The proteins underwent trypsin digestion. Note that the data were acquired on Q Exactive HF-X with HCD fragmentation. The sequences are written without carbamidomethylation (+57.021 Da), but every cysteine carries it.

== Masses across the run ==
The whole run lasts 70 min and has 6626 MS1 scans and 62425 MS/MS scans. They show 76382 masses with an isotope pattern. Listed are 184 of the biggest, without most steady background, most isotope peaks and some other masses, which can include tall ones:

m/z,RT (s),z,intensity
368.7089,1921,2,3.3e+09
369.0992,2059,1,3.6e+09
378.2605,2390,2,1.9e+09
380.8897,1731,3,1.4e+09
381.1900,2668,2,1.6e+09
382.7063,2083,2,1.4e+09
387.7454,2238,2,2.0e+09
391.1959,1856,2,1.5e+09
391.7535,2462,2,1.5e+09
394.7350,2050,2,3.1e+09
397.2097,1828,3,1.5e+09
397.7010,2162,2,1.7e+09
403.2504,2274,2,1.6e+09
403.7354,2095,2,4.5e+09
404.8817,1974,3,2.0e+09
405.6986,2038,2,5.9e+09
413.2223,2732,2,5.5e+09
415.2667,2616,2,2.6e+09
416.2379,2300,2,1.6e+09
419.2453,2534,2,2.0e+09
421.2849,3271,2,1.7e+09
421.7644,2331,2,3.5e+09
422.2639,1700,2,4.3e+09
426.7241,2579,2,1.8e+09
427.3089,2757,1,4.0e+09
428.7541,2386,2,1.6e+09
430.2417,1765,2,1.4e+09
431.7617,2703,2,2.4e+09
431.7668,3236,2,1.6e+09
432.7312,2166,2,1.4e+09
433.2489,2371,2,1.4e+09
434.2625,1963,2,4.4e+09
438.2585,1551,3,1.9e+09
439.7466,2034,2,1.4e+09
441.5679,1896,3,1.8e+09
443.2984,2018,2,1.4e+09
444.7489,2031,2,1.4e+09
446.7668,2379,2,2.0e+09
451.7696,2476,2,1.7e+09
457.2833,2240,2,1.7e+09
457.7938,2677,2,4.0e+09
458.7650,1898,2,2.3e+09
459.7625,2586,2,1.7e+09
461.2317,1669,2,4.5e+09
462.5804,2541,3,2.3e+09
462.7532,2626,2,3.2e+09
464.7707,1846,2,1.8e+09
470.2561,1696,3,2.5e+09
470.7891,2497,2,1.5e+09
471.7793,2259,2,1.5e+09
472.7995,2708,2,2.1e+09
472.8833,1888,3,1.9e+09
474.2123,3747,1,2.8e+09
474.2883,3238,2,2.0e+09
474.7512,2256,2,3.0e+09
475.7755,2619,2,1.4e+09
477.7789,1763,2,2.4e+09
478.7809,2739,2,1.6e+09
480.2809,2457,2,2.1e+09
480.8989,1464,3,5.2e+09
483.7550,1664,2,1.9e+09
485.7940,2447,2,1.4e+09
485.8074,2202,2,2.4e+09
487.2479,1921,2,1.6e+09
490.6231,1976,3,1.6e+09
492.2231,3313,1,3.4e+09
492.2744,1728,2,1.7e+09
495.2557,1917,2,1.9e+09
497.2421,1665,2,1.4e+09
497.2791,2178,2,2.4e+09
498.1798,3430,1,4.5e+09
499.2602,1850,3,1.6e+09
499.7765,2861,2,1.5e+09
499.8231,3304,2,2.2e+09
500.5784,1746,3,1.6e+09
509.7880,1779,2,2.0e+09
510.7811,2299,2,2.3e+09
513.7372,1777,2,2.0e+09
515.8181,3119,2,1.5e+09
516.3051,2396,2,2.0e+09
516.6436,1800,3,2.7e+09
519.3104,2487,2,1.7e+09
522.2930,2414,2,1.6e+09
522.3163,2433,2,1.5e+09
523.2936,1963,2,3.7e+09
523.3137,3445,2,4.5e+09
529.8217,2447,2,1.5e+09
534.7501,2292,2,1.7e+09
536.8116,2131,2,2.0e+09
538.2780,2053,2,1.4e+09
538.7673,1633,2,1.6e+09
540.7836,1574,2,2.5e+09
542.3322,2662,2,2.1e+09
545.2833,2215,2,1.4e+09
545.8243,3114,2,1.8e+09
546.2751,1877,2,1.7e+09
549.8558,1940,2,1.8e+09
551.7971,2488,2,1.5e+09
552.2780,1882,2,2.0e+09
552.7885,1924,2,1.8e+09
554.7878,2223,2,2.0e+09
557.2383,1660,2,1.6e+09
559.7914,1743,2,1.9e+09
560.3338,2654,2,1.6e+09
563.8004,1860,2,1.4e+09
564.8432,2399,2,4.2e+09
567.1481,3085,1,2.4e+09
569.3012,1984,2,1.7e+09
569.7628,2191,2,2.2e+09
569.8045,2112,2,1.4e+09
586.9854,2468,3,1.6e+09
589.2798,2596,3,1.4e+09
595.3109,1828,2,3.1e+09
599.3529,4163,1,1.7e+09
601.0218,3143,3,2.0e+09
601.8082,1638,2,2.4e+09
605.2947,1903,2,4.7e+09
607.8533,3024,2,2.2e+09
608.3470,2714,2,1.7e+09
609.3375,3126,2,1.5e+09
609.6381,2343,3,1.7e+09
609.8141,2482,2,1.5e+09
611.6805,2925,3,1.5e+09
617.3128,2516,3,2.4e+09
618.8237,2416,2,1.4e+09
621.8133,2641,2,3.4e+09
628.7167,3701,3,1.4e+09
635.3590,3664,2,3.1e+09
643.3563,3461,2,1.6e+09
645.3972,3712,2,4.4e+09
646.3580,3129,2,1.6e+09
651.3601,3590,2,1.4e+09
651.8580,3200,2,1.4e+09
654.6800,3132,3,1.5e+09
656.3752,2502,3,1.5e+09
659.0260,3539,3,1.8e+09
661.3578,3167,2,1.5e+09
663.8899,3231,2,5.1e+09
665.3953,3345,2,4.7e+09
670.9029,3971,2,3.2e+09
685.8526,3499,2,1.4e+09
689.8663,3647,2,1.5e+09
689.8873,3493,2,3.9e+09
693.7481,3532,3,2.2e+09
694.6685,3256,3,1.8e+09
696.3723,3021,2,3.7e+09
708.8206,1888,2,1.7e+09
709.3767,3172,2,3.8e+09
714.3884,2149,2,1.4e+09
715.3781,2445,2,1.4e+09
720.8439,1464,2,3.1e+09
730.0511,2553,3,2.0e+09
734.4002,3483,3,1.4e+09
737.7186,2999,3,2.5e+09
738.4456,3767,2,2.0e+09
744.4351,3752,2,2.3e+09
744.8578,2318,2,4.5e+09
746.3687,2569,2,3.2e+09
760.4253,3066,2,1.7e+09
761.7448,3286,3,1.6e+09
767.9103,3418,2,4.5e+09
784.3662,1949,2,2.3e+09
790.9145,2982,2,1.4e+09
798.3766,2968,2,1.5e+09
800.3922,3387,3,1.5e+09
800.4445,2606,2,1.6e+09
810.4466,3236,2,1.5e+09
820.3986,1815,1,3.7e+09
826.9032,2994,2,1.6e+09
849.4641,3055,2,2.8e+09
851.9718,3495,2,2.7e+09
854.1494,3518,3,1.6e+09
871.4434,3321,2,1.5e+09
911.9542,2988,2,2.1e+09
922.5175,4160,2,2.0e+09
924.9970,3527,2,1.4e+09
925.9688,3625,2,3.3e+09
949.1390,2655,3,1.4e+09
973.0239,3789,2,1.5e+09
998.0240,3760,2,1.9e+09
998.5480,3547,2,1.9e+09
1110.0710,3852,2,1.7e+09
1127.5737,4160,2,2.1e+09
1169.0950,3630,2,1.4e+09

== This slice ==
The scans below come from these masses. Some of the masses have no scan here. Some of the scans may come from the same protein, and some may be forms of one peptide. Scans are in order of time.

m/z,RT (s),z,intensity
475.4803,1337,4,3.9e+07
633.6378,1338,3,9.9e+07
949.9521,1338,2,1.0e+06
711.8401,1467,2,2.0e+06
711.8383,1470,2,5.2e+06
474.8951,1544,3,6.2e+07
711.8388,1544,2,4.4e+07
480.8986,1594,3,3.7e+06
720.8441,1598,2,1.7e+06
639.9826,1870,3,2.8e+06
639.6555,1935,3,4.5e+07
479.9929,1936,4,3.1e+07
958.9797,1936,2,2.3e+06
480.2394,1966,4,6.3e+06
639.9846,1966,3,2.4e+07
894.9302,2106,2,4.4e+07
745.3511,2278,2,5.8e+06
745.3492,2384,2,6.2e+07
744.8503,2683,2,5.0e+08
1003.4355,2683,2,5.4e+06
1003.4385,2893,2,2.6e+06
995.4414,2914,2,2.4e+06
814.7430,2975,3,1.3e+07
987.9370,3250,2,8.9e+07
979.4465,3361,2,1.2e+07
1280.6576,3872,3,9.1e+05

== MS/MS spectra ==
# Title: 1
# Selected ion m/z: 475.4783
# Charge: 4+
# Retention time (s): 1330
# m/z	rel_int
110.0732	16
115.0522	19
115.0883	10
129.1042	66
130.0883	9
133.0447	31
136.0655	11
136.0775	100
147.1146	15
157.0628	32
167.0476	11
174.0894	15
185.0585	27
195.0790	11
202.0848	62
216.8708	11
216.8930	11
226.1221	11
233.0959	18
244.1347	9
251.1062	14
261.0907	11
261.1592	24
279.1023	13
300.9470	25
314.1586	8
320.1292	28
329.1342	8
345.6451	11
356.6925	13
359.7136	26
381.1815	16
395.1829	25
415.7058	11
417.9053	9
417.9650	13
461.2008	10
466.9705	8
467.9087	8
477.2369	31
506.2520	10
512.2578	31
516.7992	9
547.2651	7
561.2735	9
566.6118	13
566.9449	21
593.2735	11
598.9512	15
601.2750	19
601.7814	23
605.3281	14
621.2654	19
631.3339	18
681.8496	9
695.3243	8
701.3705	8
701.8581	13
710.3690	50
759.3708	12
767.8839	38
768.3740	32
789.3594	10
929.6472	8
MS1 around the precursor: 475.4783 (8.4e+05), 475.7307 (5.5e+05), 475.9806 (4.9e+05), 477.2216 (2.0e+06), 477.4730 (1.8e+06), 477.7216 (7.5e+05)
Explained peaks: y1 +K (147.11), y2 +N (261.16), y4 +SE (477.24), y5 +K (605.33), y6++ +I (359.71), y9++ +KGE (516.80), y11++ +ND (631.33), y12++ +T (681.85), y13++ +G (710.37), y14++ +D (767.88), y14+++ (512.26), y15+++ +Y (566.61), b2 +SN (202.08), y1-H2O (129.10), y1-NH3 (130.09), y2-NH3 (244.13), y13-H2O++ (701.37), y13-NH3++ (701.86), y14-NH3++ (759.37), b2-NH3 (185.06), a2 (174.09), int. YD-CO (251.11), int. YD (279.10), immonium Y (136.08), y15+++ iso1 (566.94)
Shortlist: {"SNYDGTNDKGEIKSENK": "99%"}
Protein: Extracellular electron transfer flavoprotein PplA (pplA, A0AAW9K6Z1)

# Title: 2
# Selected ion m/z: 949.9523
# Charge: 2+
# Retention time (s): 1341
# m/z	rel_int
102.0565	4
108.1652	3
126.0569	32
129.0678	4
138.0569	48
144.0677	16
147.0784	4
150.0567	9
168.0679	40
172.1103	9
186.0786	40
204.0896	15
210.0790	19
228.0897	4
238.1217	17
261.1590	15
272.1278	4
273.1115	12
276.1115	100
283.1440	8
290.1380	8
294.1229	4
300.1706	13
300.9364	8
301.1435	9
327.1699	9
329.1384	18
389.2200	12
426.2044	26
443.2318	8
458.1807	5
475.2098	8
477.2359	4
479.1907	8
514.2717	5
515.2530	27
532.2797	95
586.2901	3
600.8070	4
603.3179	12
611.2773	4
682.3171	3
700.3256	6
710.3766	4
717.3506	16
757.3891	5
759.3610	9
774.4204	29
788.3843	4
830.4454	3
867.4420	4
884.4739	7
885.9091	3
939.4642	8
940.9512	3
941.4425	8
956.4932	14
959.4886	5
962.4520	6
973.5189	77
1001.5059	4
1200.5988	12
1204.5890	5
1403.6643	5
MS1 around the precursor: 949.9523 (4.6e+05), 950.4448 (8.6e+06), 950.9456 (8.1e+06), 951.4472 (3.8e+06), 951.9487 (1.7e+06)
Explained peaks: y2 +NK (261.16), y4 +SE (477.24), y14-NH3++ (759.36), p-H2O++ (940.95), p-NH3++ (941.44), immonium E (102.06)
Shortlist: {"SNYDGTNDKGEIKSENK": "60%"}
Protein: Extracellular electron transfer flavoprotein PplA (pplA, A0AAW9K6Z1), if the peptide is right

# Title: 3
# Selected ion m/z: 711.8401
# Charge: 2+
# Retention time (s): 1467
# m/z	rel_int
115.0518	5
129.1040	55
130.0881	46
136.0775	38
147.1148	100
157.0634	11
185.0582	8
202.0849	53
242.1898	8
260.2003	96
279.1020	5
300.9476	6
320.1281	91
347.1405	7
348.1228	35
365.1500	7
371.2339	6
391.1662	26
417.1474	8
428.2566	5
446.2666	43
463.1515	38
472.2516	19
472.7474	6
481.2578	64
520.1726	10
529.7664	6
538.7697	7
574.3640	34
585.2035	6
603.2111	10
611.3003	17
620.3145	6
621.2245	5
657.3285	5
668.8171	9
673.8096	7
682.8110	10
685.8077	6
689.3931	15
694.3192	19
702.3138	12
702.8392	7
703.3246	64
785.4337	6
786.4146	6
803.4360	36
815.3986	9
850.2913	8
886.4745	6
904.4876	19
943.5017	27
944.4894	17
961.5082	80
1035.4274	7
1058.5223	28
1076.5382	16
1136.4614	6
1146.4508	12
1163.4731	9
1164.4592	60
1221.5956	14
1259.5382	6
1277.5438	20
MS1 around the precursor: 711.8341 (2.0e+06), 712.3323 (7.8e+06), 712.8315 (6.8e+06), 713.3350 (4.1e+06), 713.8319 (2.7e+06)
Against scan 1, the neutral mass is about 476.22 Da lighter. Shared peaks include that scan's b2 and y1. Shifted by that mass, divided by the ion's charge: scan 1's y14++ to 529.77 (y10++ here).
Explained peaks: y1 +K (147.11), y2 +I (260.20), y4 +GE (446.27), y5 +K (574.36), y6 +D (689.39), y7 +N (803.44), y8 +T (904.49), y9 +G (961.51), y9++ (481.26), y10 +D[-18.0106] (1058.52), y10++ (529.77), y11 +Y (1221.60), y11++ (611.30), b2 +SN (202.08), b3 +Y (365.15), b11 (1163.47), y1-H2O (129.10), y1-NH3 (130.09), y2-H2O (242.19), y3-H2O (371.23), y4-H2O (428.26), y7-NH3 (786.41), y8-H2O (886.47), y9-H2O (943.50), y9-NH3 (944.49), y9-H2O++ (472.25), y9-NH3++ (472.75), b2-NH3 (185.06), b3-H2O (347.14), b3-NH3 (348.12), b6-NH3 (603.21), b11-NH3 (1146.45), b12-NH3 (1259.54), p-H2O++ (702.84), p-NH3++ (703.32), immonium Y (136.08)
Shortlist: {"SNYD[-18.0106]GTNDKGEIK": "90%"}
Protein: Extracellular electron transfer flavoprotein PplA (pplA, A0AAW9K6Z1)

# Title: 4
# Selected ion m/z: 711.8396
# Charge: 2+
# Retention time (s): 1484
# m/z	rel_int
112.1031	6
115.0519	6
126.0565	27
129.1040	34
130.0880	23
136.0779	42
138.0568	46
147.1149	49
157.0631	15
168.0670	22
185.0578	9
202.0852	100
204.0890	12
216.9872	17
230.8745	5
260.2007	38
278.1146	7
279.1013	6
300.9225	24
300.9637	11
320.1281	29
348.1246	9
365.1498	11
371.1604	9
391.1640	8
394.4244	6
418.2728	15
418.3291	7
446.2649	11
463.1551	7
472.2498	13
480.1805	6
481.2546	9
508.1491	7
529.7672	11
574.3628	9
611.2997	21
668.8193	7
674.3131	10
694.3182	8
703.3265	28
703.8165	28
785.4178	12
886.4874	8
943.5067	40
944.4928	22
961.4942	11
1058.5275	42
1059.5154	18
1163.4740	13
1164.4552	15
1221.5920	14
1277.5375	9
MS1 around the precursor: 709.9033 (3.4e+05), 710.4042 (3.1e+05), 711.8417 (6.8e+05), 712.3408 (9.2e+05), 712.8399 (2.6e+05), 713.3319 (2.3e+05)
Same precursor as scan 3 and at about the same time. A modification may sit on another residue here, which would move the fragments between the two sites. Recurring here: scan 3's y1, y2, y4, y5, y10, y10++, y11 and y11++.
Explained peaks: y1 +K (147.11), y2 +I (260.20), y4 +GE (446.26), y5 +K (574.36), y7 +ND[-18.0106] (785.42), y9 +GT (943.51), y9++ (472.25), y10 +D (1058.53), y10++ (529.77), y11 +Y (1221.59), y11++ (611.30), b2 +SN (202.09), b3 +Y (365.15), b4 +D (480.18), b11 (1163.47), y1-H2O (129.10), y1-NH3 (130.09), b2-NH3 (185.06), b3-NH3 (348.12), b4-NH3 (463.16), p-NH3++ (703.33), int. YD (279.10), immonium Y (136.08)
Shortlist: {"SNYDGTND[-18.0106]KGEIK": "80%", "SNYDGT[-18.0106]NDKGEIK": "5%"}
Protein: Extracellular electron transfer flavoprotein PplA (pplA, A0AAW9K6Z1)

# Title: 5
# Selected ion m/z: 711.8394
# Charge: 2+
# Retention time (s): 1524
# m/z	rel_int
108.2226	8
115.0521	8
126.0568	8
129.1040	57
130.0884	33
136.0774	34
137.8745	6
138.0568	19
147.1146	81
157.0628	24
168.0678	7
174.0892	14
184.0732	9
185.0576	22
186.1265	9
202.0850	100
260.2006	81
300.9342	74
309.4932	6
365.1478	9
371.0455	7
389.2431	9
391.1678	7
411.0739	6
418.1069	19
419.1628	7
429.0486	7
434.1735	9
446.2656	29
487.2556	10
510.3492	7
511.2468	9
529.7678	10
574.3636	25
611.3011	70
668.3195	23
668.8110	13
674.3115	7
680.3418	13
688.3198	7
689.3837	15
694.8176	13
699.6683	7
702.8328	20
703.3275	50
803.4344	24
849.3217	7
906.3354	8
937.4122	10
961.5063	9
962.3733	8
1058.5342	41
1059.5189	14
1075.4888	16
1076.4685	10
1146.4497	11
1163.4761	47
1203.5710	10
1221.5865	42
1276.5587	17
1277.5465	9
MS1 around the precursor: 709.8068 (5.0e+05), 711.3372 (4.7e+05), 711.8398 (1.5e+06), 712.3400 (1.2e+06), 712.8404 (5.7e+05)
The same precursor as scan 3. The peaks in common include that scan's y5, y6, y7, y9, y10, y10++, y11 and y11++.
Explained peaks: y1 +K (147.11), y2 +I (260.20), y3 +E (389.24), y4 +G (446.27), y5 +K (574.36), y6 +D (689.38), y7 +N (803.43), y9 +GT (961.51), y10 +D[-18.0106] (1058.53), y10++ (529.77), y11 +Y (1221.59), y11++ (611.30), y12++ +N (668.32), b2 +SN (202.09), b3 +Y (365.15), b8 (849.32), b11 +KGE (1163.48), b12 +I (1276.56), y1-H2O (129.10), y1-NH3 (130.09), y11-H2O (1203.57), b2-H2O (184.07), b2-NH3 (185.06), b11-NH3 (1146.45), a2 (174.09), p-H2O++ (702.83), p-NH3++ (703.33), int. KG (186.13), int. YD[-18.0106]GT (419.16), immonium Y (136.08)
Shortlist: {"SNYD[-18.0106]GTNDKGEIK": "85%"}
Protein: Extracellular electron transfer flavoprotein PplA (pplA, A0AAW9K6Z1)

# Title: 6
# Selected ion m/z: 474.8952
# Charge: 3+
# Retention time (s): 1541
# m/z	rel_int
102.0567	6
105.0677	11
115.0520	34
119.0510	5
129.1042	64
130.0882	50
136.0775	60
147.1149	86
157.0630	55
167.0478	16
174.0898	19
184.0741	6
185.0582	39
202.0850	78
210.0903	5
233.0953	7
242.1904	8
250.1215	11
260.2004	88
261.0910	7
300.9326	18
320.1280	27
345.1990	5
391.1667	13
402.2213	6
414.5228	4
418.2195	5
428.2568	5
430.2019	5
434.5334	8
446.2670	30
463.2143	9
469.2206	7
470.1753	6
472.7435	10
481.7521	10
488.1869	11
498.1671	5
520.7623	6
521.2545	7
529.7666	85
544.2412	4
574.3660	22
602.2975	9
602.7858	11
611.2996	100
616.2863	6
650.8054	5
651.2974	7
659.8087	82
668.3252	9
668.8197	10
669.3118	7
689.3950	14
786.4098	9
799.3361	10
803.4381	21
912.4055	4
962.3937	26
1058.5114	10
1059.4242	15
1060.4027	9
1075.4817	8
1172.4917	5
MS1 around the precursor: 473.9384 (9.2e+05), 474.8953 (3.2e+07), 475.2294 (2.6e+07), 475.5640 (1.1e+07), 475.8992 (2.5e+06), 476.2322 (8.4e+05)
Explained peaks: y1 +K (147.11), y2 +I (260.20), y4 +GE (446.27), y5 +K (574.37), y6 +D (689.40), y6++ (345.20), y7 +N (803.44), y7++ (402.22), y10++ +D[-18.0106]GT (529.77), y11++ +Y (611.30), y12++ +N (668.33), b2 +SN (202.09), y1-H2O (129.10), y1-NH3 (130.09), y2-H2O (242.19), y4-H2O (428.26), y7-NH3 (786.41), y9-NH3++ (472.74), y10-H2O++ (520.76), y10-NH3++ (521.25), y11-H2O++ (602.30), y11-NH3++ (602.79), y12-NH3++ (659.81), b2-H2O (184.07), b2-NH3 (185.06), a2 (174.09), p-NH3+++ (469.22), int. YD[-18.0106]-CO (233.10), int. YD[-18.0106] (261.09), int. DKGE (430.20), immonium E (102.06), immonium Y (136.08)
Shortlist: {"SNYD[-18.0106]GTNDKGEIK": "50%", "SNYDGT[-18.0106]NDKGEIK": "40%"}
Protein: Extracellular electron transfer flavoprotein PplA (pplA, A0AAW9K6Z1)

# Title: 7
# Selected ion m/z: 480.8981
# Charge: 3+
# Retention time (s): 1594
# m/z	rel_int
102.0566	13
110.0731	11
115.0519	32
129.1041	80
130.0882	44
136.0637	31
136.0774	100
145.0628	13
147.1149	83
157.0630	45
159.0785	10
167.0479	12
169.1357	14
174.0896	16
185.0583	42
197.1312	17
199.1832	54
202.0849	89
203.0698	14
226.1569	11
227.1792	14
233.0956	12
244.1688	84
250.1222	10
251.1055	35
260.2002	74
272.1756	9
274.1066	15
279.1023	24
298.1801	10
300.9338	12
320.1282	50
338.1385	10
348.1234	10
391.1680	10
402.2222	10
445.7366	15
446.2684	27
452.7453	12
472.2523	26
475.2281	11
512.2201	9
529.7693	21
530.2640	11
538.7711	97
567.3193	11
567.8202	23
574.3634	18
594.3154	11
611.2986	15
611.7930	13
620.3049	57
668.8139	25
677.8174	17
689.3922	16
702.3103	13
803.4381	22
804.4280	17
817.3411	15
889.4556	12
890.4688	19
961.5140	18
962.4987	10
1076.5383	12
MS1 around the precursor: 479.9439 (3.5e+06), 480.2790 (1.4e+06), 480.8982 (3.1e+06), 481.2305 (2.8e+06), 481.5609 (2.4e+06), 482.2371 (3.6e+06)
Compared with scan 3, the neutral mass is about 18.01 Da heavier. Shared peaks include that scan's b2, y1, y2, y4, y5, y6, y7 and y9. Shifted by that mass, divided by the ion's charge: that scan's y10 to 1076.54, y10++ to 538.77, y11++ to 620.30.
Explained peaks: y1 +K (147.11), y2 +I (260.20), y4 +GE (446.27), y5 +K (574.36), y6 +D (689.39), y7 +N (803.44), y7++ (402.22), y8++ +T (452.75), y9 +G (961.51), y10 +D (1076.54), y10++ (538.77), y11++ +Y (620.30), b2 +SN (202.08), y1-H2O (129.10), y1-NH3 (130.09), y9-H2O++ (472.25), y10-H2O++ (529.77), y10-NH3++ (530.26), y11-H2O++ (611.30), y11-NH3++ (611.79), y12-NH3++ (668.81), b2-NH3 (185.06), b3-NH3 (348.12), a2 (174.09), int. GT (159.08), int. YD-CO (251.11), int. DGT (274.11), int. YD (279.10), immonium E (102.06), immonium Y (136.08)
Shortlist: {"SNYDGTNDKGEIK": "99%"}
Protein: Extracellular electron transfer flavoprotein PplA (pplA, A0AAW9K6Z1)

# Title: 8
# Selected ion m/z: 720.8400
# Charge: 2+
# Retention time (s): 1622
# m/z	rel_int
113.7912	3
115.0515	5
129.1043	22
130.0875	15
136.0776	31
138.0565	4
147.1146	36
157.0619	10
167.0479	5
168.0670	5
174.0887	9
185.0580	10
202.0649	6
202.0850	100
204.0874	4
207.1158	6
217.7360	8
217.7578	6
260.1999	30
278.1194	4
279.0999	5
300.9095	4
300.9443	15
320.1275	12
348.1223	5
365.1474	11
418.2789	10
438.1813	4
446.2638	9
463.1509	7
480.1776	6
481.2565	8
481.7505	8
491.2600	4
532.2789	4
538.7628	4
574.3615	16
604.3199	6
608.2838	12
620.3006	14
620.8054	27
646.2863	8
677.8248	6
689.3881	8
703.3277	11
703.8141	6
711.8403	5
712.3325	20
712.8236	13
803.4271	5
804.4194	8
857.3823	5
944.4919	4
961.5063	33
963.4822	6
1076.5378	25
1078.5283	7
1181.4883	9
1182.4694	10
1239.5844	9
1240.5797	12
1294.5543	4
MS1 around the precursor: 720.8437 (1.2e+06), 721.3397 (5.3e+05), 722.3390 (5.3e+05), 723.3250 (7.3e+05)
The same neutral mass as scan 7, in a different charge state and at about the same time. The peaks in common include scan 7's y4, y5, y6, y7, y9, y10, y10++ and y11++.
Explained peaks: y1 +K (147.11), y2 +I (260.20), y4 +GE (446.26), y5 +K (574.36), y6 +D (689.39), y7 +N (803.43), y9 +GT (961.51), y9++ (481.26), y10 +D (1076.54), y10++ (538.76), y11 +Y (1239.58), y11++ (620.30), b2 +SN (202.09), b3 +Y (365.15), b4 +D (480.18), b11 (1181.49), b12 +I (1294.55), y1-H2O (129.10), y1-NH3 (130.09), y9-NH3 (944.49), b2-NH3 (185.06), b3-NH3 (348.12), b4-NH3 (463.15), a2 (174.09), p-H2O++ (711.84), p-NH3++ (712.33), int. YD (279.10), immonium Y (136.08), y11 iso1 (1240.58)
Shortlist: {"SNYDGTNDKGEIK": "90%"}
Protein: Extracellular electron transfer flavoprotein PplA (pplA, A0AAW9K6Z1)

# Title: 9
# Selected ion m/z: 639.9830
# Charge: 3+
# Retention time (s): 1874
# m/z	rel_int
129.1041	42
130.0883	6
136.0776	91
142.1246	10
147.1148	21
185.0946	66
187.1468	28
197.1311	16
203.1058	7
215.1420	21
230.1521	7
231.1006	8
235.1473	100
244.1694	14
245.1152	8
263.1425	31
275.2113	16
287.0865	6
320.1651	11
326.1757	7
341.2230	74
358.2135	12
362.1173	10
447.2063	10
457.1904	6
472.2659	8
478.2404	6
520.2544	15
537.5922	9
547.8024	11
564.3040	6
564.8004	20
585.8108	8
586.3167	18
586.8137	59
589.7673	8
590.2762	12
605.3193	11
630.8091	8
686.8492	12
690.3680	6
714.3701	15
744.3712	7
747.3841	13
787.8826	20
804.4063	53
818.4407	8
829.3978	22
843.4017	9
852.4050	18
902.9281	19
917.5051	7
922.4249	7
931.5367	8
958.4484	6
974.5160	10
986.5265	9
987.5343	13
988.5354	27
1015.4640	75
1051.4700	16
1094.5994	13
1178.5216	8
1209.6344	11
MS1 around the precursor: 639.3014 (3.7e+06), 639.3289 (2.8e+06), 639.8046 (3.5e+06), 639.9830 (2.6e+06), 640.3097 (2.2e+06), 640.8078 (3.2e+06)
Explained peaks: y1 +K (147.11), y2 +K (275.21), y7 (818.44), y8 +I (931.54), y9 +Y (1094.60), y9++ (547.80), y10 +N[+0.9840] (1209.63), y10++ (605.32), y11++ +Y (686.85), y12++ +D (744.37), y13++ +S (787.88), y14++ +E (852.41), y15++ +T (902.93), b2 +IT (215.14), y1-H2O (129.10), y1-NH3 (130.09), y14-H2O++ (843.40), b2-H2O (197.13), b3-H2O (326.18), a2 (187.15), immonium Y (136.08)
Shortlist: {"ITESDYN[+0.9840]YINEKGDKK": "99%"}
Protein: Extracellular electron transfer flavoprotein PplA (pplA, A0AAW9K6Z1)

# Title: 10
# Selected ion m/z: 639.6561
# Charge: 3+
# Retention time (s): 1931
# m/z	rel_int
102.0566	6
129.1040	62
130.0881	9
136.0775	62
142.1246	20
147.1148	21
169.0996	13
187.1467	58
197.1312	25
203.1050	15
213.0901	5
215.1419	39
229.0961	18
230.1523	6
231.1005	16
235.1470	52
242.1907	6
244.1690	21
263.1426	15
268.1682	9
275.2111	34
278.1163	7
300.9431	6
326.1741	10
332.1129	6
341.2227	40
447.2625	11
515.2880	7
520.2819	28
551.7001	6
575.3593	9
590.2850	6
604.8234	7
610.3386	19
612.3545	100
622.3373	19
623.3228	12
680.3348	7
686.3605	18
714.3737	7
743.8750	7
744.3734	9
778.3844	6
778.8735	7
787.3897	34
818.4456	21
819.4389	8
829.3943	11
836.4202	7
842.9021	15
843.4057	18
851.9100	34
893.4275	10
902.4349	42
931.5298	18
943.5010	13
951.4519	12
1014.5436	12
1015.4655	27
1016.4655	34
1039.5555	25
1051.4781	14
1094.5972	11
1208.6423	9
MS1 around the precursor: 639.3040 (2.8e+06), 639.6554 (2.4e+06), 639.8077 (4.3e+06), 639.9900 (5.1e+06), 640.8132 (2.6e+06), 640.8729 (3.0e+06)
Compared with scan 9, this peptide measures about 0.98 Da lighter. The peaks in common include scan 9's b2, y1, y2, y7, y8 and y9. Moved by the same mass, divided by the ion's charge: scan 9's y10 to 1208.64, y10++ to 604.82, y11++ to 686.36, y12++ to 743.88, y13++ to 787.39.
Explained peaks: y1 +K (147.11), y2 +K (275.21), y4 +GD (447.26), y5 +K (575.36), y7 +NE (818.45), y8 +I (931.53), y9 +Y (1094.60), y10 +N (1208.64), y10++ (604.82), y11++ +Y (686.36), y12++ +D (743.88), y13++ +S (787.39), y14++ +E (851.91), y15++ +T (902.43), b2 +IT (215.14), y1-H2O (129.10), y1-NH3 (130.09), y13-H2O++ (778.38), y13-NH3++ (778.87), y14-H2O++ (842.90), y15-H2O++ (893.43), b2-H2O (197.13), b3-H2O (326.17), a2 (187.15), int. TE-CO (203.11), int. TE-H2O (213.09), int. TE (231.10), int. YN (278.12), int. ESD (332.11), immonium E (102.06), immonium Y (136.08), y12++ iso1 (744.37), y14-H2O++ iso1 (843.41)
Shortlist: {"ITESDYNYINEKGDKK": "99%"}
Protein: Extracellular electron transfer flavoprotein PplA (pplA, A0AAW9K6Z1)

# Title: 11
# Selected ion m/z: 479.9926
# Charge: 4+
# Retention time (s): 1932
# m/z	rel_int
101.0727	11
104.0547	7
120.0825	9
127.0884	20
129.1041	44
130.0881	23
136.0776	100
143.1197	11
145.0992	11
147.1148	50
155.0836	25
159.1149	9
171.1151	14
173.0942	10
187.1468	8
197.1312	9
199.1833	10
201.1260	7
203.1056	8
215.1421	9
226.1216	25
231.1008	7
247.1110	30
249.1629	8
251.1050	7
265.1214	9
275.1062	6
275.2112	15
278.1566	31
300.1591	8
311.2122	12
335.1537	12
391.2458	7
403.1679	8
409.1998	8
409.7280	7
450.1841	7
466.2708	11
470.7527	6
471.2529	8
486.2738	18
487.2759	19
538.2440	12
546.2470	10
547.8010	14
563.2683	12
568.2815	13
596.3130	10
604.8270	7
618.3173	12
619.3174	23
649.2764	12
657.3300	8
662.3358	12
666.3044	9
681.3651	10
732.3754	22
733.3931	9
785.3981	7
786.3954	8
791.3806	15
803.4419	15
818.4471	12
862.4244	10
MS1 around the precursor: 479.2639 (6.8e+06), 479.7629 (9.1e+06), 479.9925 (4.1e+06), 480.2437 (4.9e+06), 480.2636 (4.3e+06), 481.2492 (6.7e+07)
The same neutral mass as scan 10, at another charge and at about the same time. The peaks in common include scan 10's b2, y1, y2, y7 and y10++.
Explained peaks: y1 +K (147.11), y2 +K (275.21), y7 (818.45), y7++ (409.73), y8++ +I (466.27), y9++ +Y (547.80), y10++ +N (604.83), y14+++ (568.28), b2 +IT (215.14), b5 +ESD (546.25), y1-H2O (129.10), y1-NH3 (130.09), y10-NH3++ (596.31), b2-H2O (197.13), a2 (187.15), immonium Y (136.08)
Shortlist: {"ITESDYNYINEKGDKK": "99%"}
Protein: Extracellular electron transfer flavoprotein PplA (pplA, A0AAW9K6Z1)

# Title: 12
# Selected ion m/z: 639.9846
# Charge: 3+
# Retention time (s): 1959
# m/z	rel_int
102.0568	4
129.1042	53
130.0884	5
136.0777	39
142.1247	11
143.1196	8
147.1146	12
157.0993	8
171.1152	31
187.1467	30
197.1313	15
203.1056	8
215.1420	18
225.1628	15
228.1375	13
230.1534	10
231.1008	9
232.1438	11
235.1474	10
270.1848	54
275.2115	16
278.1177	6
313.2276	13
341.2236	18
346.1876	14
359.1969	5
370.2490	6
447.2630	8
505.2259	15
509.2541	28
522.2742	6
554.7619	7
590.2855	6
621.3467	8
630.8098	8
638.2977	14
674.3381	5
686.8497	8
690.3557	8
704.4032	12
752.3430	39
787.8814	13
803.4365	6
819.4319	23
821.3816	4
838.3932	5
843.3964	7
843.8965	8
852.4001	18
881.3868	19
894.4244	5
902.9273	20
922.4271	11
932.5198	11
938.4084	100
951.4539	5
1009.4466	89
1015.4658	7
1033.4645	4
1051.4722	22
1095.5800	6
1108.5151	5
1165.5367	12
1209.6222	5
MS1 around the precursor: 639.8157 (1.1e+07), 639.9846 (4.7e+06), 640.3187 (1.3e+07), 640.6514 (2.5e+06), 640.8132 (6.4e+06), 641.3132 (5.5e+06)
Same precursor as scan 9. A modification may sit on another residue here, which would move the fragments between the two sites. The peaks in common include scan 9's b2, y1, y2, y10, y11++, y13++, y14++ and y15++.
Explained peaks: y1 +K (147.11), y2 +K (275.21), y4 +GD (447.26), y6 +EK (704.40), y7 +N[+0.9840] (819.43), y8 +I (932.52), y9 +Y (1095.58), y10 +N (1209.62), y11++ +Y (686.85), y13++ +SD (787.88), y14++ +E (852.40), y15++ +T (902.93), b2 +IT (215.14), y1-H2O (129.10), y1-NH3 (130.09), y14-H2O++ (843.40), y14-NH3++ (843.90), b2-H2O (197.13), a2 (187.15), immonium E (102.06), immonium Y (136.08)
Shortlist: {"ITESDYNYIN[+0.9840]EKGDKK": "99%"}
Protein: Extracellular electron transfer flavoprotein PplA (pplA, A0AAW9K6Z1)

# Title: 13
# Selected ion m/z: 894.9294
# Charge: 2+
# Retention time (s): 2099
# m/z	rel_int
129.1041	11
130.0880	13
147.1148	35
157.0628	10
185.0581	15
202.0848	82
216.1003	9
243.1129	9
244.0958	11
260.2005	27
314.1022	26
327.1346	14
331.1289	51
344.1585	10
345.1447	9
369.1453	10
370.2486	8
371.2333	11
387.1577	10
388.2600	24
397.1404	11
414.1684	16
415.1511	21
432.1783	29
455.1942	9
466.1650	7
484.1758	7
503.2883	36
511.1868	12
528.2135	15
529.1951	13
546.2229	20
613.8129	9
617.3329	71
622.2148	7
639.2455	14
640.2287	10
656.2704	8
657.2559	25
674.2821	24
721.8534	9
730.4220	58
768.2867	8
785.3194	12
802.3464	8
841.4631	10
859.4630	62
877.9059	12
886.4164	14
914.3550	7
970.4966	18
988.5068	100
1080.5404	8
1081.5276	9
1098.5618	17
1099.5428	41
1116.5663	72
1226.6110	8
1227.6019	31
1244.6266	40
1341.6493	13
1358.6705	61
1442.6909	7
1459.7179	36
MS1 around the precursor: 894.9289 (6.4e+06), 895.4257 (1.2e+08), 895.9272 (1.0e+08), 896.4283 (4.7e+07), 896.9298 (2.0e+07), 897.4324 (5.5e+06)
Explained peaks: y1 +K (147.11), y9 (1080.54), y1-NH3 (130.09), p-NH3++ (886.42)
Shortlist: {"ITESDYNYINEKGDK": "60%"}
Protein: Extracellular electron transfer flavoprotein PplA (pplA, A0AAW9K6Z1), if the peptide is right

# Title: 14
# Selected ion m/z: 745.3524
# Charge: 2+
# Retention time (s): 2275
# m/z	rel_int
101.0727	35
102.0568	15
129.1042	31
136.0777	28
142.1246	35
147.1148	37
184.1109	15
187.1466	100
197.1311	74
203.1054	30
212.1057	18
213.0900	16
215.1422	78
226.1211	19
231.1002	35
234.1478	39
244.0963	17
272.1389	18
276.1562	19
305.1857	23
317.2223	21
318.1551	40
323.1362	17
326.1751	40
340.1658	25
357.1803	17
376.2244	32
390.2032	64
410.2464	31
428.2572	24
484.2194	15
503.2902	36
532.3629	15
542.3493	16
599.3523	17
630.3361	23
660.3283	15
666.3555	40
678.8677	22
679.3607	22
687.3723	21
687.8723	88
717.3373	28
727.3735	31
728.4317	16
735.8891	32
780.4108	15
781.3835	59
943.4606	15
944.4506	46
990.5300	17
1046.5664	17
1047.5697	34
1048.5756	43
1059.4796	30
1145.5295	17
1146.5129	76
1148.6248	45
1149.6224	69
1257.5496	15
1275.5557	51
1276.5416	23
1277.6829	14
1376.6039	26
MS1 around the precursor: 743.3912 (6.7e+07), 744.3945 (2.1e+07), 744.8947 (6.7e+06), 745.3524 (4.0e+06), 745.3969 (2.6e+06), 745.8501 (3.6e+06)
Against scan 9, this peptide measures about 428.24 Da lighter. The peaks in common include scan 9's b2 and y1. Shifted by that mass: scan 9's y7 to 390.20 (y3 here), y8 to 503.29 (y4 here), y9 to 666.36 (y5 here), y10 to 781.38 (y6 here).
Explained peaks: y1 +K (147.11), y2 +E (276.16), y3 +N (390.20), y4 +I (503.29), y5 +Y (666.36), y6 +N[+0.9840] (781.38), y7 +Y (944.45), y8 +D (1059.48), y9 +S (1146.51), y10 +E (1275.56), y11 +T (1376.60), b2 +IT (215.14), y1-H2O (129.10), y10-H2O (1257.55), b2-H2O (197.13), b3-H2O (326.18), a2 (187.15), int. TE-CO (203.11), int. TE-H2O (213.09), int. TE (231.10), int. NE (244.10), int. INE (357.18), immonium E (102.06), immonium Y (136.08)
Shortlist: {"ITESDYN[+0.9840]YINEK": "99%"}
Protein: Extracellular electron transfer flavoprotein PplA (pplA, A0AAW9K6Z1)

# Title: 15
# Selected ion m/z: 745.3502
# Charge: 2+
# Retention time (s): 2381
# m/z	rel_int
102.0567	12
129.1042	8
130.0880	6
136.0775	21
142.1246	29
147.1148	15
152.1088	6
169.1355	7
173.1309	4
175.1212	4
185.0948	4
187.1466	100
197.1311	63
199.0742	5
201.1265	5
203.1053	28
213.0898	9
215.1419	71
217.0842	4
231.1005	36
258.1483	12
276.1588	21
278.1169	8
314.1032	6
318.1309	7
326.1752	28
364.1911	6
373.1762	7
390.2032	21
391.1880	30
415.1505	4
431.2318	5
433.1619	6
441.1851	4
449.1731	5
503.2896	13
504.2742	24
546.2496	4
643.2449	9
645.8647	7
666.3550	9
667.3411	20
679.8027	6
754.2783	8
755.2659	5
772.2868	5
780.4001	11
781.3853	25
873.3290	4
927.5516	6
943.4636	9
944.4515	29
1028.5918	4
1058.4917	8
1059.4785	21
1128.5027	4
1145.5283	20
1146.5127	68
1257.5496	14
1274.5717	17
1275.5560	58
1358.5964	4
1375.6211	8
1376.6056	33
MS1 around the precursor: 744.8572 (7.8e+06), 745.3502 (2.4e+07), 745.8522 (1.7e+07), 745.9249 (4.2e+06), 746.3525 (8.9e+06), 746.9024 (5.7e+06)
The same precursor as scan 14, but 2 min later. A modification may sit on another residue here, which would move the fragments between the two sites. The peaks in common include that scan's y1, y2, y6, y7, y8, y9, y10 and y11.
Explained peaks: y1 +K (147.11), y2 +E (276.16), y3 +N[+0.9840] (391.19), y4 +I (504.27), y5 +Y (667.34), y6 +N (781.39), y7 +Y (944.45), y8 +D (1059.48), y9 +S (1146.51), y10 +E (1275.56), y11 +T (1376.61), b2 +IT (215.14), b5 +ESD (546.25), y1-H2O (129.10), y1-NH3 (130.09), y2-H2O (258.15), y3-H2O (373.18), y9-H2O (1128.50), y10-H2O (1257.55), y11-H2O (1358.60), y11-H2O++ (679.80), b2-H2O (197.13), b3-H2O (326.18), a2 (187.15), int. ES-H2O (199.07), int. TE-CO (203.11), int. TE-H2O (213.09), int. ES (217.08), int. TE (231.10), int. YN (278.12), int. TESD (433.16), int. YNY (441.19), immonium E (102.06), immonium Y (136.08)
Shortlist: {"ITESDYNYIN[+0.9840]EK": "55%", "ITESDYN[+0.9840]YINEK": "40%"}
Protein: Extracellular electron transfer flavoprotein PplA (pplA, A0AAW9K6Z1)

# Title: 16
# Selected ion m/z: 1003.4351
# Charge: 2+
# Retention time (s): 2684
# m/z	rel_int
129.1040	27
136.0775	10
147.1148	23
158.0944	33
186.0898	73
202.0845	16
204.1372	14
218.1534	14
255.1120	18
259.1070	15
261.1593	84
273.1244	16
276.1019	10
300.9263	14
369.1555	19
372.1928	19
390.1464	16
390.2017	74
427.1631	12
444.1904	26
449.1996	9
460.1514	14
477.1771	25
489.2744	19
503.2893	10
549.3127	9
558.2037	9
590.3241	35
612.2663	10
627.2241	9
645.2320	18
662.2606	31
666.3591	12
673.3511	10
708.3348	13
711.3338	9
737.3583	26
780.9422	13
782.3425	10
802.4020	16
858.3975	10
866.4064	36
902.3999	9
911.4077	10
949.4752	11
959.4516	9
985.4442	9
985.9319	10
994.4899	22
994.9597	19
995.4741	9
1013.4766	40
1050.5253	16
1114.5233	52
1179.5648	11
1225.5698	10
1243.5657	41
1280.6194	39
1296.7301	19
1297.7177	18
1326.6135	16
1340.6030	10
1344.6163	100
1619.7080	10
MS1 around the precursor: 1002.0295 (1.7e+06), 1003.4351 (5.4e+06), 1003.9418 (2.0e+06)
Explained peaks: y1 +K (147.11), y2 +G (204.14), y3 +G (261.16), y4 +E (390.20), y5 +V (489.27), y6 +T (590.32), y7 +M[+15.9949] (737.36), y8 +E (866.41), y9 +F (1013.48), y10 +T (1114.52), y11 +E (1243.57), y12 +T (1344.62), y14 +GW[+31.9898] (1619.71), b2 +NA (186.09), b3 +S (273.12), b5 +NG (444.19), b6 +W[+31.9898] (662.26), y1-H2O (129.10), y4-H2O (372.19), y8-CH4SO (802.40), y9-CH4SO (949.48), y9-H2O (995.47), y10-CH4SO (1050.53), y11-CH4SO (1179.56), y11-H2O (1225.57), y12-CH4SO (1280.62), y12-H2O (1326.61), b3-H2O (255.11), b4-H2O (369.16), b5-NH3 (427.16), b6-NH3 (645.23), a2 (158.09), int. SN (202.08), int. SNG (259.11), int. GW[+31.9898] (276.10), int. NGW[+31.9898] (390.15), int. SNGW[+31.9898] (477.18)
Shortlist: {"NASNGW[+31.9898]TETFEM[+15.9949]TVEGGK": "90%"}
Protein: Extracellular electron transfer flavoprotein PplA (pplA, A0AAW9K6Z1)

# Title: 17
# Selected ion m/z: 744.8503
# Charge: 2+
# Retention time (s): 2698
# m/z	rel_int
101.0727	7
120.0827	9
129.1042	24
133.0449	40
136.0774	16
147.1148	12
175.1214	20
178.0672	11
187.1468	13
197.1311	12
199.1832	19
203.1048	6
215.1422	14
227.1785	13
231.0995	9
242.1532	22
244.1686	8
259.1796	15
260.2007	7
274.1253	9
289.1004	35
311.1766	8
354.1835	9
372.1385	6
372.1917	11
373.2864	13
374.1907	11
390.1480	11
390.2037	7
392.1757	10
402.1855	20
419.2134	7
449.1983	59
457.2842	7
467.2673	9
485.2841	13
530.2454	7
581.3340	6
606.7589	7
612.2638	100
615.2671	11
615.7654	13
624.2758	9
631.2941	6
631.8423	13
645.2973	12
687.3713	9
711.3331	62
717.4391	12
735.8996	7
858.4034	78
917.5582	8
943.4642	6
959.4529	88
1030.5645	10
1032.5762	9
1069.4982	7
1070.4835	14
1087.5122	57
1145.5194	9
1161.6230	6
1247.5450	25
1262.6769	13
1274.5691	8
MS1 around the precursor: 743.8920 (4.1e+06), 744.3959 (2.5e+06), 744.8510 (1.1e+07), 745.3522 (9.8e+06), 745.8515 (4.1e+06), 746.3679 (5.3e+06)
Compared with scan 14, this peptide measures about 1.00 Da lighter. The peaks in common include that scan's b2, y1 and y3. Moved by the same mass: scan 14's y7 to 943.46, y9 to 1145.52, y10 to 1274.57.
Explained peaks: y1 +K (147.11), y3 +NE (390.20), y7 (943.46), y9 +SD (1145.52), y10 +E (1274.57), b2 +IT (215.14), y1-H2O (129.10), y3-H2O (372.19), b2-H2O (197.13), a2 (187.15), immonium Y (136.08)
Shortlist: {"ITESDYNYINEK": "90%"}
Protein: Extracellular electron transfer flavoprotein PplA (pplA, A0AAW9K6Z1)

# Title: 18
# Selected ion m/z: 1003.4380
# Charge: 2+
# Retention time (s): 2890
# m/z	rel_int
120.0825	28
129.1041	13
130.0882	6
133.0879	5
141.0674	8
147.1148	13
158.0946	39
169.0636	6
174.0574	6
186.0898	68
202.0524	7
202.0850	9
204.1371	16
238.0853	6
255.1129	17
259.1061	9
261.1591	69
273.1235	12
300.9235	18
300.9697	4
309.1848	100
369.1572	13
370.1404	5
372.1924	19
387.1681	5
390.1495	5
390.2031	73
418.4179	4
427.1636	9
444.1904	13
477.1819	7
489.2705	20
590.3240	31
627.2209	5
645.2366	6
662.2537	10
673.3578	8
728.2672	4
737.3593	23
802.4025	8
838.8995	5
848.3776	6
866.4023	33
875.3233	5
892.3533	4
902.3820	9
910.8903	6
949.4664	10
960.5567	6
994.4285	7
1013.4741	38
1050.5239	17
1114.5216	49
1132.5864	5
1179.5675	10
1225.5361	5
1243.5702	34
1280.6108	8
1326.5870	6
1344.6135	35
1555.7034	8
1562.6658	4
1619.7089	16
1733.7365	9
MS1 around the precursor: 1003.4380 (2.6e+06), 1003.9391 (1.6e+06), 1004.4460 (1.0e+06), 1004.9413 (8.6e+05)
Same precursor as scan 16, but 3 min later. Recurring here: scan 16's y6, y7, y8, y9, y10, y11, y12 and y14.
Explained peaks: y1 +K (147.11), y2 +G (204.14), y3 +G (261.16), y4 +E (390.20), y5 +V (489.27), y6 +T (590.32), y7 +M[+15.9949] (737.36), y8 +E (866.40), y9 +F (1013.47), y10 +T (1114.52), y11 +E (1243.57), y12 +T (1344.61), y14 +GW[+31.9898] (1619.71), y16++ +SN (910.89), b2 +NA (186.09), b3 +S (273.12), b4 +N (387.17), b5 +G (444.19), b8 +W[+31.9898]TE (892.35), y1-H2O (129.10), y1-NH3 (130.09), y4-H2O (372.19), y7-CH4SO (673.36), y8-CH4SO (802.40), y10-CH4SO (1050.52), y11-CH4SO (1179.57), y12-CH4SO (1280.61), y14-CH4SO (1555.70), y16-NH3++ (902.38), b2-NH3 (169.06), b3-H2O (255.11), b4-H2O (369.16), b4-NH3 (370.14), b5-NH3 (427.16), b6-NH3 (645.24), b8-NH3 (875.32), a2 (158.09), p-H2O++ (994.43), int. SN (202.09), int. SNG (259.11), int. SNGW[+31.9898] (477.18), immonium F (120.08)
Shortlist: {"NASNGW[+31.9898]TETFEM[+15.9949]TVEGGK": "90%"}
Protein: Extracellular electron transfer flavoprotein PplA (pplA, A0AAW9K6Z1)

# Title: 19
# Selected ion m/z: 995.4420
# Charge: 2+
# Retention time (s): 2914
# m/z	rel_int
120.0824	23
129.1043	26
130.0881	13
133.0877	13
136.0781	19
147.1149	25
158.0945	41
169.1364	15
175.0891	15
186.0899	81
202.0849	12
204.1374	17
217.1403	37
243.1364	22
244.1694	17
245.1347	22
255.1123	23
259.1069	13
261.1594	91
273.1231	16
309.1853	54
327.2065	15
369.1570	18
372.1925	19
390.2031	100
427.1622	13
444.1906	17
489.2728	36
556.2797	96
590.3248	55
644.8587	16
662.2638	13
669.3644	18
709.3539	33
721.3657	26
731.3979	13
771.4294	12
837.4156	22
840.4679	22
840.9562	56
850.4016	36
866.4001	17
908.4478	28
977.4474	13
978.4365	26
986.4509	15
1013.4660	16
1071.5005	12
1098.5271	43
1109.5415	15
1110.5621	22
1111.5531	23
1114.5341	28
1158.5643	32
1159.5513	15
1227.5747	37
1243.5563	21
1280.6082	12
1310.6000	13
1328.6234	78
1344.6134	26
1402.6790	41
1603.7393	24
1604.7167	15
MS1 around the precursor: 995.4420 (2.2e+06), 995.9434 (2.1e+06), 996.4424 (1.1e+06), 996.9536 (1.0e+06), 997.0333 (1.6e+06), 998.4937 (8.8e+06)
Against scan 16, the neutral mass is about 15.99 Da lighter. The peaks in common include scan 16's b5, b6, y1, y2, y3, y4, y5 and y6. Shifted by that mass: scan 16's y7 to 721.37, y8 to 850.40, y10 to 1098.53, y11 to 1227.57, y12 to 1328.62.
Explained peaks: y1 +K (147.11), y2 +G (204.14), y3 +G (261.16), y4 +E (390.20), y5 +V (489.27), y6 +T (590.32), y7 +M (721.37), y8 +E (850.40), y10 +TF (1098.53), y11 +E (1227.57), y12 +T (1328.62), b2 +NA (186.09), b3 +S (273.12), b5 +NG (444.19), b6 +W[+31.9898] (662.26), y1-H2O (129.10), y1-NH3 (130.09), y4-H2O (372.19), y12-H2O (1310.60), b3-H2O (255.11), b4-H2O (369.16), b5-NH3 (427.16), a2 (158.09), int. SN (202.08), int. SNG (259.11), immonium F (120.08)
Shortlist: {"NASNGW[+31.9898]TETFEMTVEGGK": "90%"}
Protein: Extracellular electron transfer flavoprotein PplA (pplA, A0AAW9K6Z1)

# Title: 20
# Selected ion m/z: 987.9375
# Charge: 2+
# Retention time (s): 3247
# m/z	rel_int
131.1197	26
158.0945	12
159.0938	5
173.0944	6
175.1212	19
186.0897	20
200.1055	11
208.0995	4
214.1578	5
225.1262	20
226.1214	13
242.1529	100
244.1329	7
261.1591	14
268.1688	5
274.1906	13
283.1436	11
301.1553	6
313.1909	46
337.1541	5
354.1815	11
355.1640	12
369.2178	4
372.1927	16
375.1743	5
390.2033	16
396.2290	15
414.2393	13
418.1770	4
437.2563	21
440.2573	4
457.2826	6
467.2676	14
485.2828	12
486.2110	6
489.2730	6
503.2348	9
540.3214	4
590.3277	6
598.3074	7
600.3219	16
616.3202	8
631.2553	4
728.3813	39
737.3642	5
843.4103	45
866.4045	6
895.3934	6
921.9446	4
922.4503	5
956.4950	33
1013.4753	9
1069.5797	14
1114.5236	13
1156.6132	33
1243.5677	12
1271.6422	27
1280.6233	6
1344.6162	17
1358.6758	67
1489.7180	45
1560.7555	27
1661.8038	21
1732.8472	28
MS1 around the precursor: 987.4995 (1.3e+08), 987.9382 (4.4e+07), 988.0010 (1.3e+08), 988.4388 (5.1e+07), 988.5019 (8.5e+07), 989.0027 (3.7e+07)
Relative to scan 16, the neutral mass is about 31.00 Da lighter. Shared peaks include that scan's y5, y6, y7, y8, y9, y10, y11 and y12. Shifted by that mass: scan 16's b6 to 631.26.
Explained peaks: y3 +GGK (261.16), y4 +E (390.20), y5 +V (489.27), y6 +T (590.33), y7 +M[+15.9949] (737.36), y8 +E (866.40), y9 +F (1013.48), y10 +T (1114.52), y11 +E (1243.57), y12 +T (1344.62), y16++ (895.39), b2 +NA (186.09), b6 (631.26), y3-NH3 (244.13), y4-H2O (372.19), y12-CH4SO (1280.62), a2 (158.09), immonium W (159.09)
Shortlist: {"NASN[+0.9840]GWTETFEM[+15.9949]TVEGGK": "98%"}
Protein: Extracellular electron transfer flavoprotein PplA (pplA, A0AAW9K6Z1)

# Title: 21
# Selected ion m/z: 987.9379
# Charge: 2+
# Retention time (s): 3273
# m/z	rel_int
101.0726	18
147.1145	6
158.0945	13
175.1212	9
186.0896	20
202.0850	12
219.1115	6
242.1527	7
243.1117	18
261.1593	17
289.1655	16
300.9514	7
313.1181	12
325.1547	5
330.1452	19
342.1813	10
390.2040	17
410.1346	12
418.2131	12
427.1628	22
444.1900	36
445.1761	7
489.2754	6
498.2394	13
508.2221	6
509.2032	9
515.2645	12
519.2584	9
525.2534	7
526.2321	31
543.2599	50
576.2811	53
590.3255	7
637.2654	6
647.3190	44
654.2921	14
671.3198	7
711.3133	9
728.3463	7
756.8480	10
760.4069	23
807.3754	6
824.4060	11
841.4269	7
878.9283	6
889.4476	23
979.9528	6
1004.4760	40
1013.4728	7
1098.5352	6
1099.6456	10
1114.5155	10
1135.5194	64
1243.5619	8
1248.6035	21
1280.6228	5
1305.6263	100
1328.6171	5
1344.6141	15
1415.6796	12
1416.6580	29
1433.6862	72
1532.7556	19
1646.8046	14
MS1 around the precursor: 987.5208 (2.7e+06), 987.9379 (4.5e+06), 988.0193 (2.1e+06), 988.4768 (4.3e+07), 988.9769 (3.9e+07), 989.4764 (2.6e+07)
The same precursor as scan 20 and at about the same time. Recurring here: that scan's y3, y4, y5, y6, y9, y10, y11 and y12.
Explained peaks: y1 +K (147.11), y3 +GG (261.16), y4 +E (390.20), y5 +V (489.28), y6 +T (590.33), y9 +FEM[+15.9949] (1013.47), y10 +T (1114.52), y11 +E (1243.56), y12 +T (1344.61), b2 +NA (186.09), b5 +SN[+0.9840]G (445.18), y9-H2O++ (498.24), y12-CH4SO (1280.62), y13-H2O++ (756.85), b5-H2O (427.16), a2 (158.09)
Shortlist: {"NASN[+0.9840]GWTETFEM[+15.9949]TVEGGK": "80%", "NASNGWTETFEM[+15.9949]TVEGGK via the M+1 peak": "5%"}
Protein: Extracellular electron transfer flavoprotein PplA (pplA, A0AAW9K6Z1)

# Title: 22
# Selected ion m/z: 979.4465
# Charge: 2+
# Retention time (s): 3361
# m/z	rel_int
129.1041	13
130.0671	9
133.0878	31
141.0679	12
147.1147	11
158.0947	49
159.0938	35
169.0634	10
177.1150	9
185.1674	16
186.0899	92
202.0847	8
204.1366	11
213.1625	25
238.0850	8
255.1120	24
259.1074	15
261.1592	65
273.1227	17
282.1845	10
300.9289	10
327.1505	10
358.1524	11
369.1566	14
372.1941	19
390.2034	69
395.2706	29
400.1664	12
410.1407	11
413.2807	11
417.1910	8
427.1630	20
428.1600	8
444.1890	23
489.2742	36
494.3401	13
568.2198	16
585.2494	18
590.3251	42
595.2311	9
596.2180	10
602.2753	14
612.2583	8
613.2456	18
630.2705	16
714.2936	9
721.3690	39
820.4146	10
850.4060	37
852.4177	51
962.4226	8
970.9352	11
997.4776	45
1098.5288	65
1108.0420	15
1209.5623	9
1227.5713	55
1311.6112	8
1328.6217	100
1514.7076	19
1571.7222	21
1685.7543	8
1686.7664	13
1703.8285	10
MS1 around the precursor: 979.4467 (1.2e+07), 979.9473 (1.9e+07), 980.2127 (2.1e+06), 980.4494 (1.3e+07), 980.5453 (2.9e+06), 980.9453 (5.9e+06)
Compared with scan 19, this peptide measures about 31.99 Da lighter. Shared peaks include scan 19's y4, y5, y6, y7, y8, y10, y11 and y12. Moved by the same mass: scan 19's b6 to 630.27.
Explained peaks: y1 +K (147.11), y2 +G (204.14), y3 +G (261.16), y4 +E (390.20), y5 +V (489.27), y6 +T (590.33), y7 +M (721.37), y8 +E (850.41), y9 +F (997.48), y10 +T (1098.53), y11 +E (1227.57), y12 +T (1328.62), y13 +W (1514.71), y14 +G (1571.72), b2 +NA (186.09), b3 +S (273.12), b5 +NG (444.19), b6 +W (630.27), y1-H2O (129.10), y4-H2O (372.19), y11-H2O (1209.56), b2-NH3 (169.06), b3-H2O (255.11), b4-H2O (369.16), b5-NH3 (427.16), b6-H2O (612.26), b6-NH3 (613.25), b7-NH3 (714.29), a2 (158.09), a6 (602.28), p-NH3++ (970.94), int. SN (202.08), int. SNG (259.11), immonium W (159.09)
Shortlist: {"NASNGWTETFEMTVEGGK": "99%"}
Protein: Extracellular electron transfer flavoprotein PplA (pplA, A0AAW9K6Z1)

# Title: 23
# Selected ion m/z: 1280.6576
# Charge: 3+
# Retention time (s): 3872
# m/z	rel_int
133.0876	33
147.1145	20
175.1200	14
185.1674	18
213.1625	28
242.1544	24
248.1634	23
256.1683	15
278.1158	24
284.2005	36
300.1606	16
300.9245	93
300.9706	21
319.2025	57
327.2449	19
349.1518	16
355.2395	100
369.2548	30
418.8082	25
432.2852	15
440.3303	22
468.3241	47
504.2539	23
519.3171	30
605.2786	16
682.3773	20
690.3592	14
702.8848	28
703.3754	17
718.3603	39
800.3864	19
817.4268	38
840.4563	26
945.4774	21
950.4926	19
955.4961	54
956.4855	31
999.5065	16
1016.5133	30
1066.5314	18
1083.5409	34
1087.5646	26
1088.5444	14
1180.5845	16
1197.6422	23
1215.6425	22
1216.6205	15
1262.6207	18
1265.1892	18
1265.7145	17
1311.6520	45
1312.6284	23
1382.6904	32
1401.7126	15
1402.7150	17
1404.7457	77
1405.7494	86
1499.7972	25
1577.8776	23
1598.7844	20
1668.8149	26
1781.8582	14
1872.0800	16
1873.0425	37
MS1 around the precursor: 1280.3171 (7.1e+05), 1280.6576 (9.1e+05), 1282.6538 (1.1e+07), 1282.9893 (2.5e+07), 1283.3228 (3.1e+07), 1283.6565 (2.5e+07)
Explained peaks: y1 +K (147.11), y2 +T (248.16), y3 +A (319.20), y4 +L (432.29), y5 +S (519.32), y6 +Y (682.38), y8 +GT (840.46), y9 +D (955.50), y10 +Q (1083.54), y12 +DL (1311.65), y13 +A (1382.69), y16 +ANT (1668.81), y25++ (1312.63), b2 +NY (278.12), b3 +A (349.15), b5 +QQ (605.28), b6 +L (718.36), b7 +V (817.43), b8 +Q (945.48), b9 +A (1016.51), b10 +A (1087.56), b11 +Q (1215.64), y10-NH3 (1066.53), b7-NH3 (800.39), b9-NH3 (999.51), a6 (690.36), int. ADL (300.16)
Shortlist: {"NYAQQLVQAAQAGNQETIEIANTADLQDGTYSLATK via the M+1 peak": "75%", "NYAQQLVQAAQ[+0.9840]AGNQETIEIANTADLQDGTYSLATK": "5%"}
Protein: Extracellular electron transfer flavoprotein PplA (pplA, A0AAW9K6Z1)

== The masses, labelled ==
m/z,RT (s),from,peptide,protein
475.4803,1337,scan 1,SNYDGTNDKGEIKSENK,pplA
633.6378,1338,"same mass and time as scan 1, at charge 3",SNYDGTNDKGEIKSENK,pplA
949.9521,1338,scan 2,SNYDGTNDKGEIKSENK (uncertain),"pplA, if the peptide is right"
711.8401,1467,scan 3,SNYD[-18.0106]GTNDKGEIK,pplA
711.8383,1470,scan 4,SNYDGTND[-18.0106]KGEIK (site uncertain),pplA
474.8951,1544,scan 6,SNYD[-18.0106]GTNDKGEIK (site uncertain),pplA
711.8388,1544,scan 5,SNYD[-18.0106]GTNDKGEIK,pplA
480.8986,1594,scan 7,SNYDGTNDKGEIK,pplA
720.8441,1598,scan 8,SNYDGTNDKGEIK,pplA
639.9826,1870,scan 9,ITESDYN[+0.9840]YINEKGDKK,pplA
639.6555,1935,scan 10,ITESDYNYINEKGDKK,pplA
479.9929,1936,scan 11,ITESDYNYINEKGDKK,pplA
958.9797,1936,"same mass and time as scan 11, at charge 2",ITESDYNYINEKGDKK,pplA
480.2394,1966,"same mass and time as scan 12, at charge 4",ITESDYNYIN[+0.9840]EKGDKK,pplA
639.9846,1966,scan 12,ITESDYNYIN[+0.9840]EKGDKK,pplA
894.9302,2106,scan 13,ITESDYNYINEKGDK (uncertain),"pplA, if the peptide is right"
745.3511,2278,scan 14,ITESDYN[+0.9840]YINEK,pplA
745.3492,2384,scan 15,ITESDYNYIN[+0.9840]EK (site uncertain),pplA
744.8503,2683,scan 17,ITESDYNYINEK,pplA
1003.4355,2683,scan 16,NASNGW[+31.9898]TETFEM[+15.9949]TVEGGK,pplA
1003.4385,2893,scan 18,NASNGW[+31.9898]TETFEM[+15.9949]TVEGGK,pplA
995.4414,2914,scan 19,NASNGW[+31.9898]TETFEMTVEGGK,pplA
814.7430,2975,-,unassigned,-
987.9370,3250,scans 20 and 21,NASN[+0.9840]GWTETFEM[+15.9949]TVEGGK,pplA
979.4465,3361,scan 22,NASNGWTETFEMTVEGGK,pplA
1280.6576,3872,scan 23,NYAQQLVQAAQAGNQETIEIANTADLQDGTYSLATK via the M+1 peak (uncertain),pplA

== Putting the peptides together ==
- Scans 1, 3, 4, 5, 6, 7, 8, 9, 10, 11, 12, 14, 15, 16, 17, 18, 19, 20, 21, 22 and 23: 6 peptides of Extracellular electron transfer flavoprotein PplA (pplA, A0AAW9K6Z1). These scans cover residues 94-109, 162-215 and 219-235 of its 312 residues. Scans 2 and 13 may belong here too.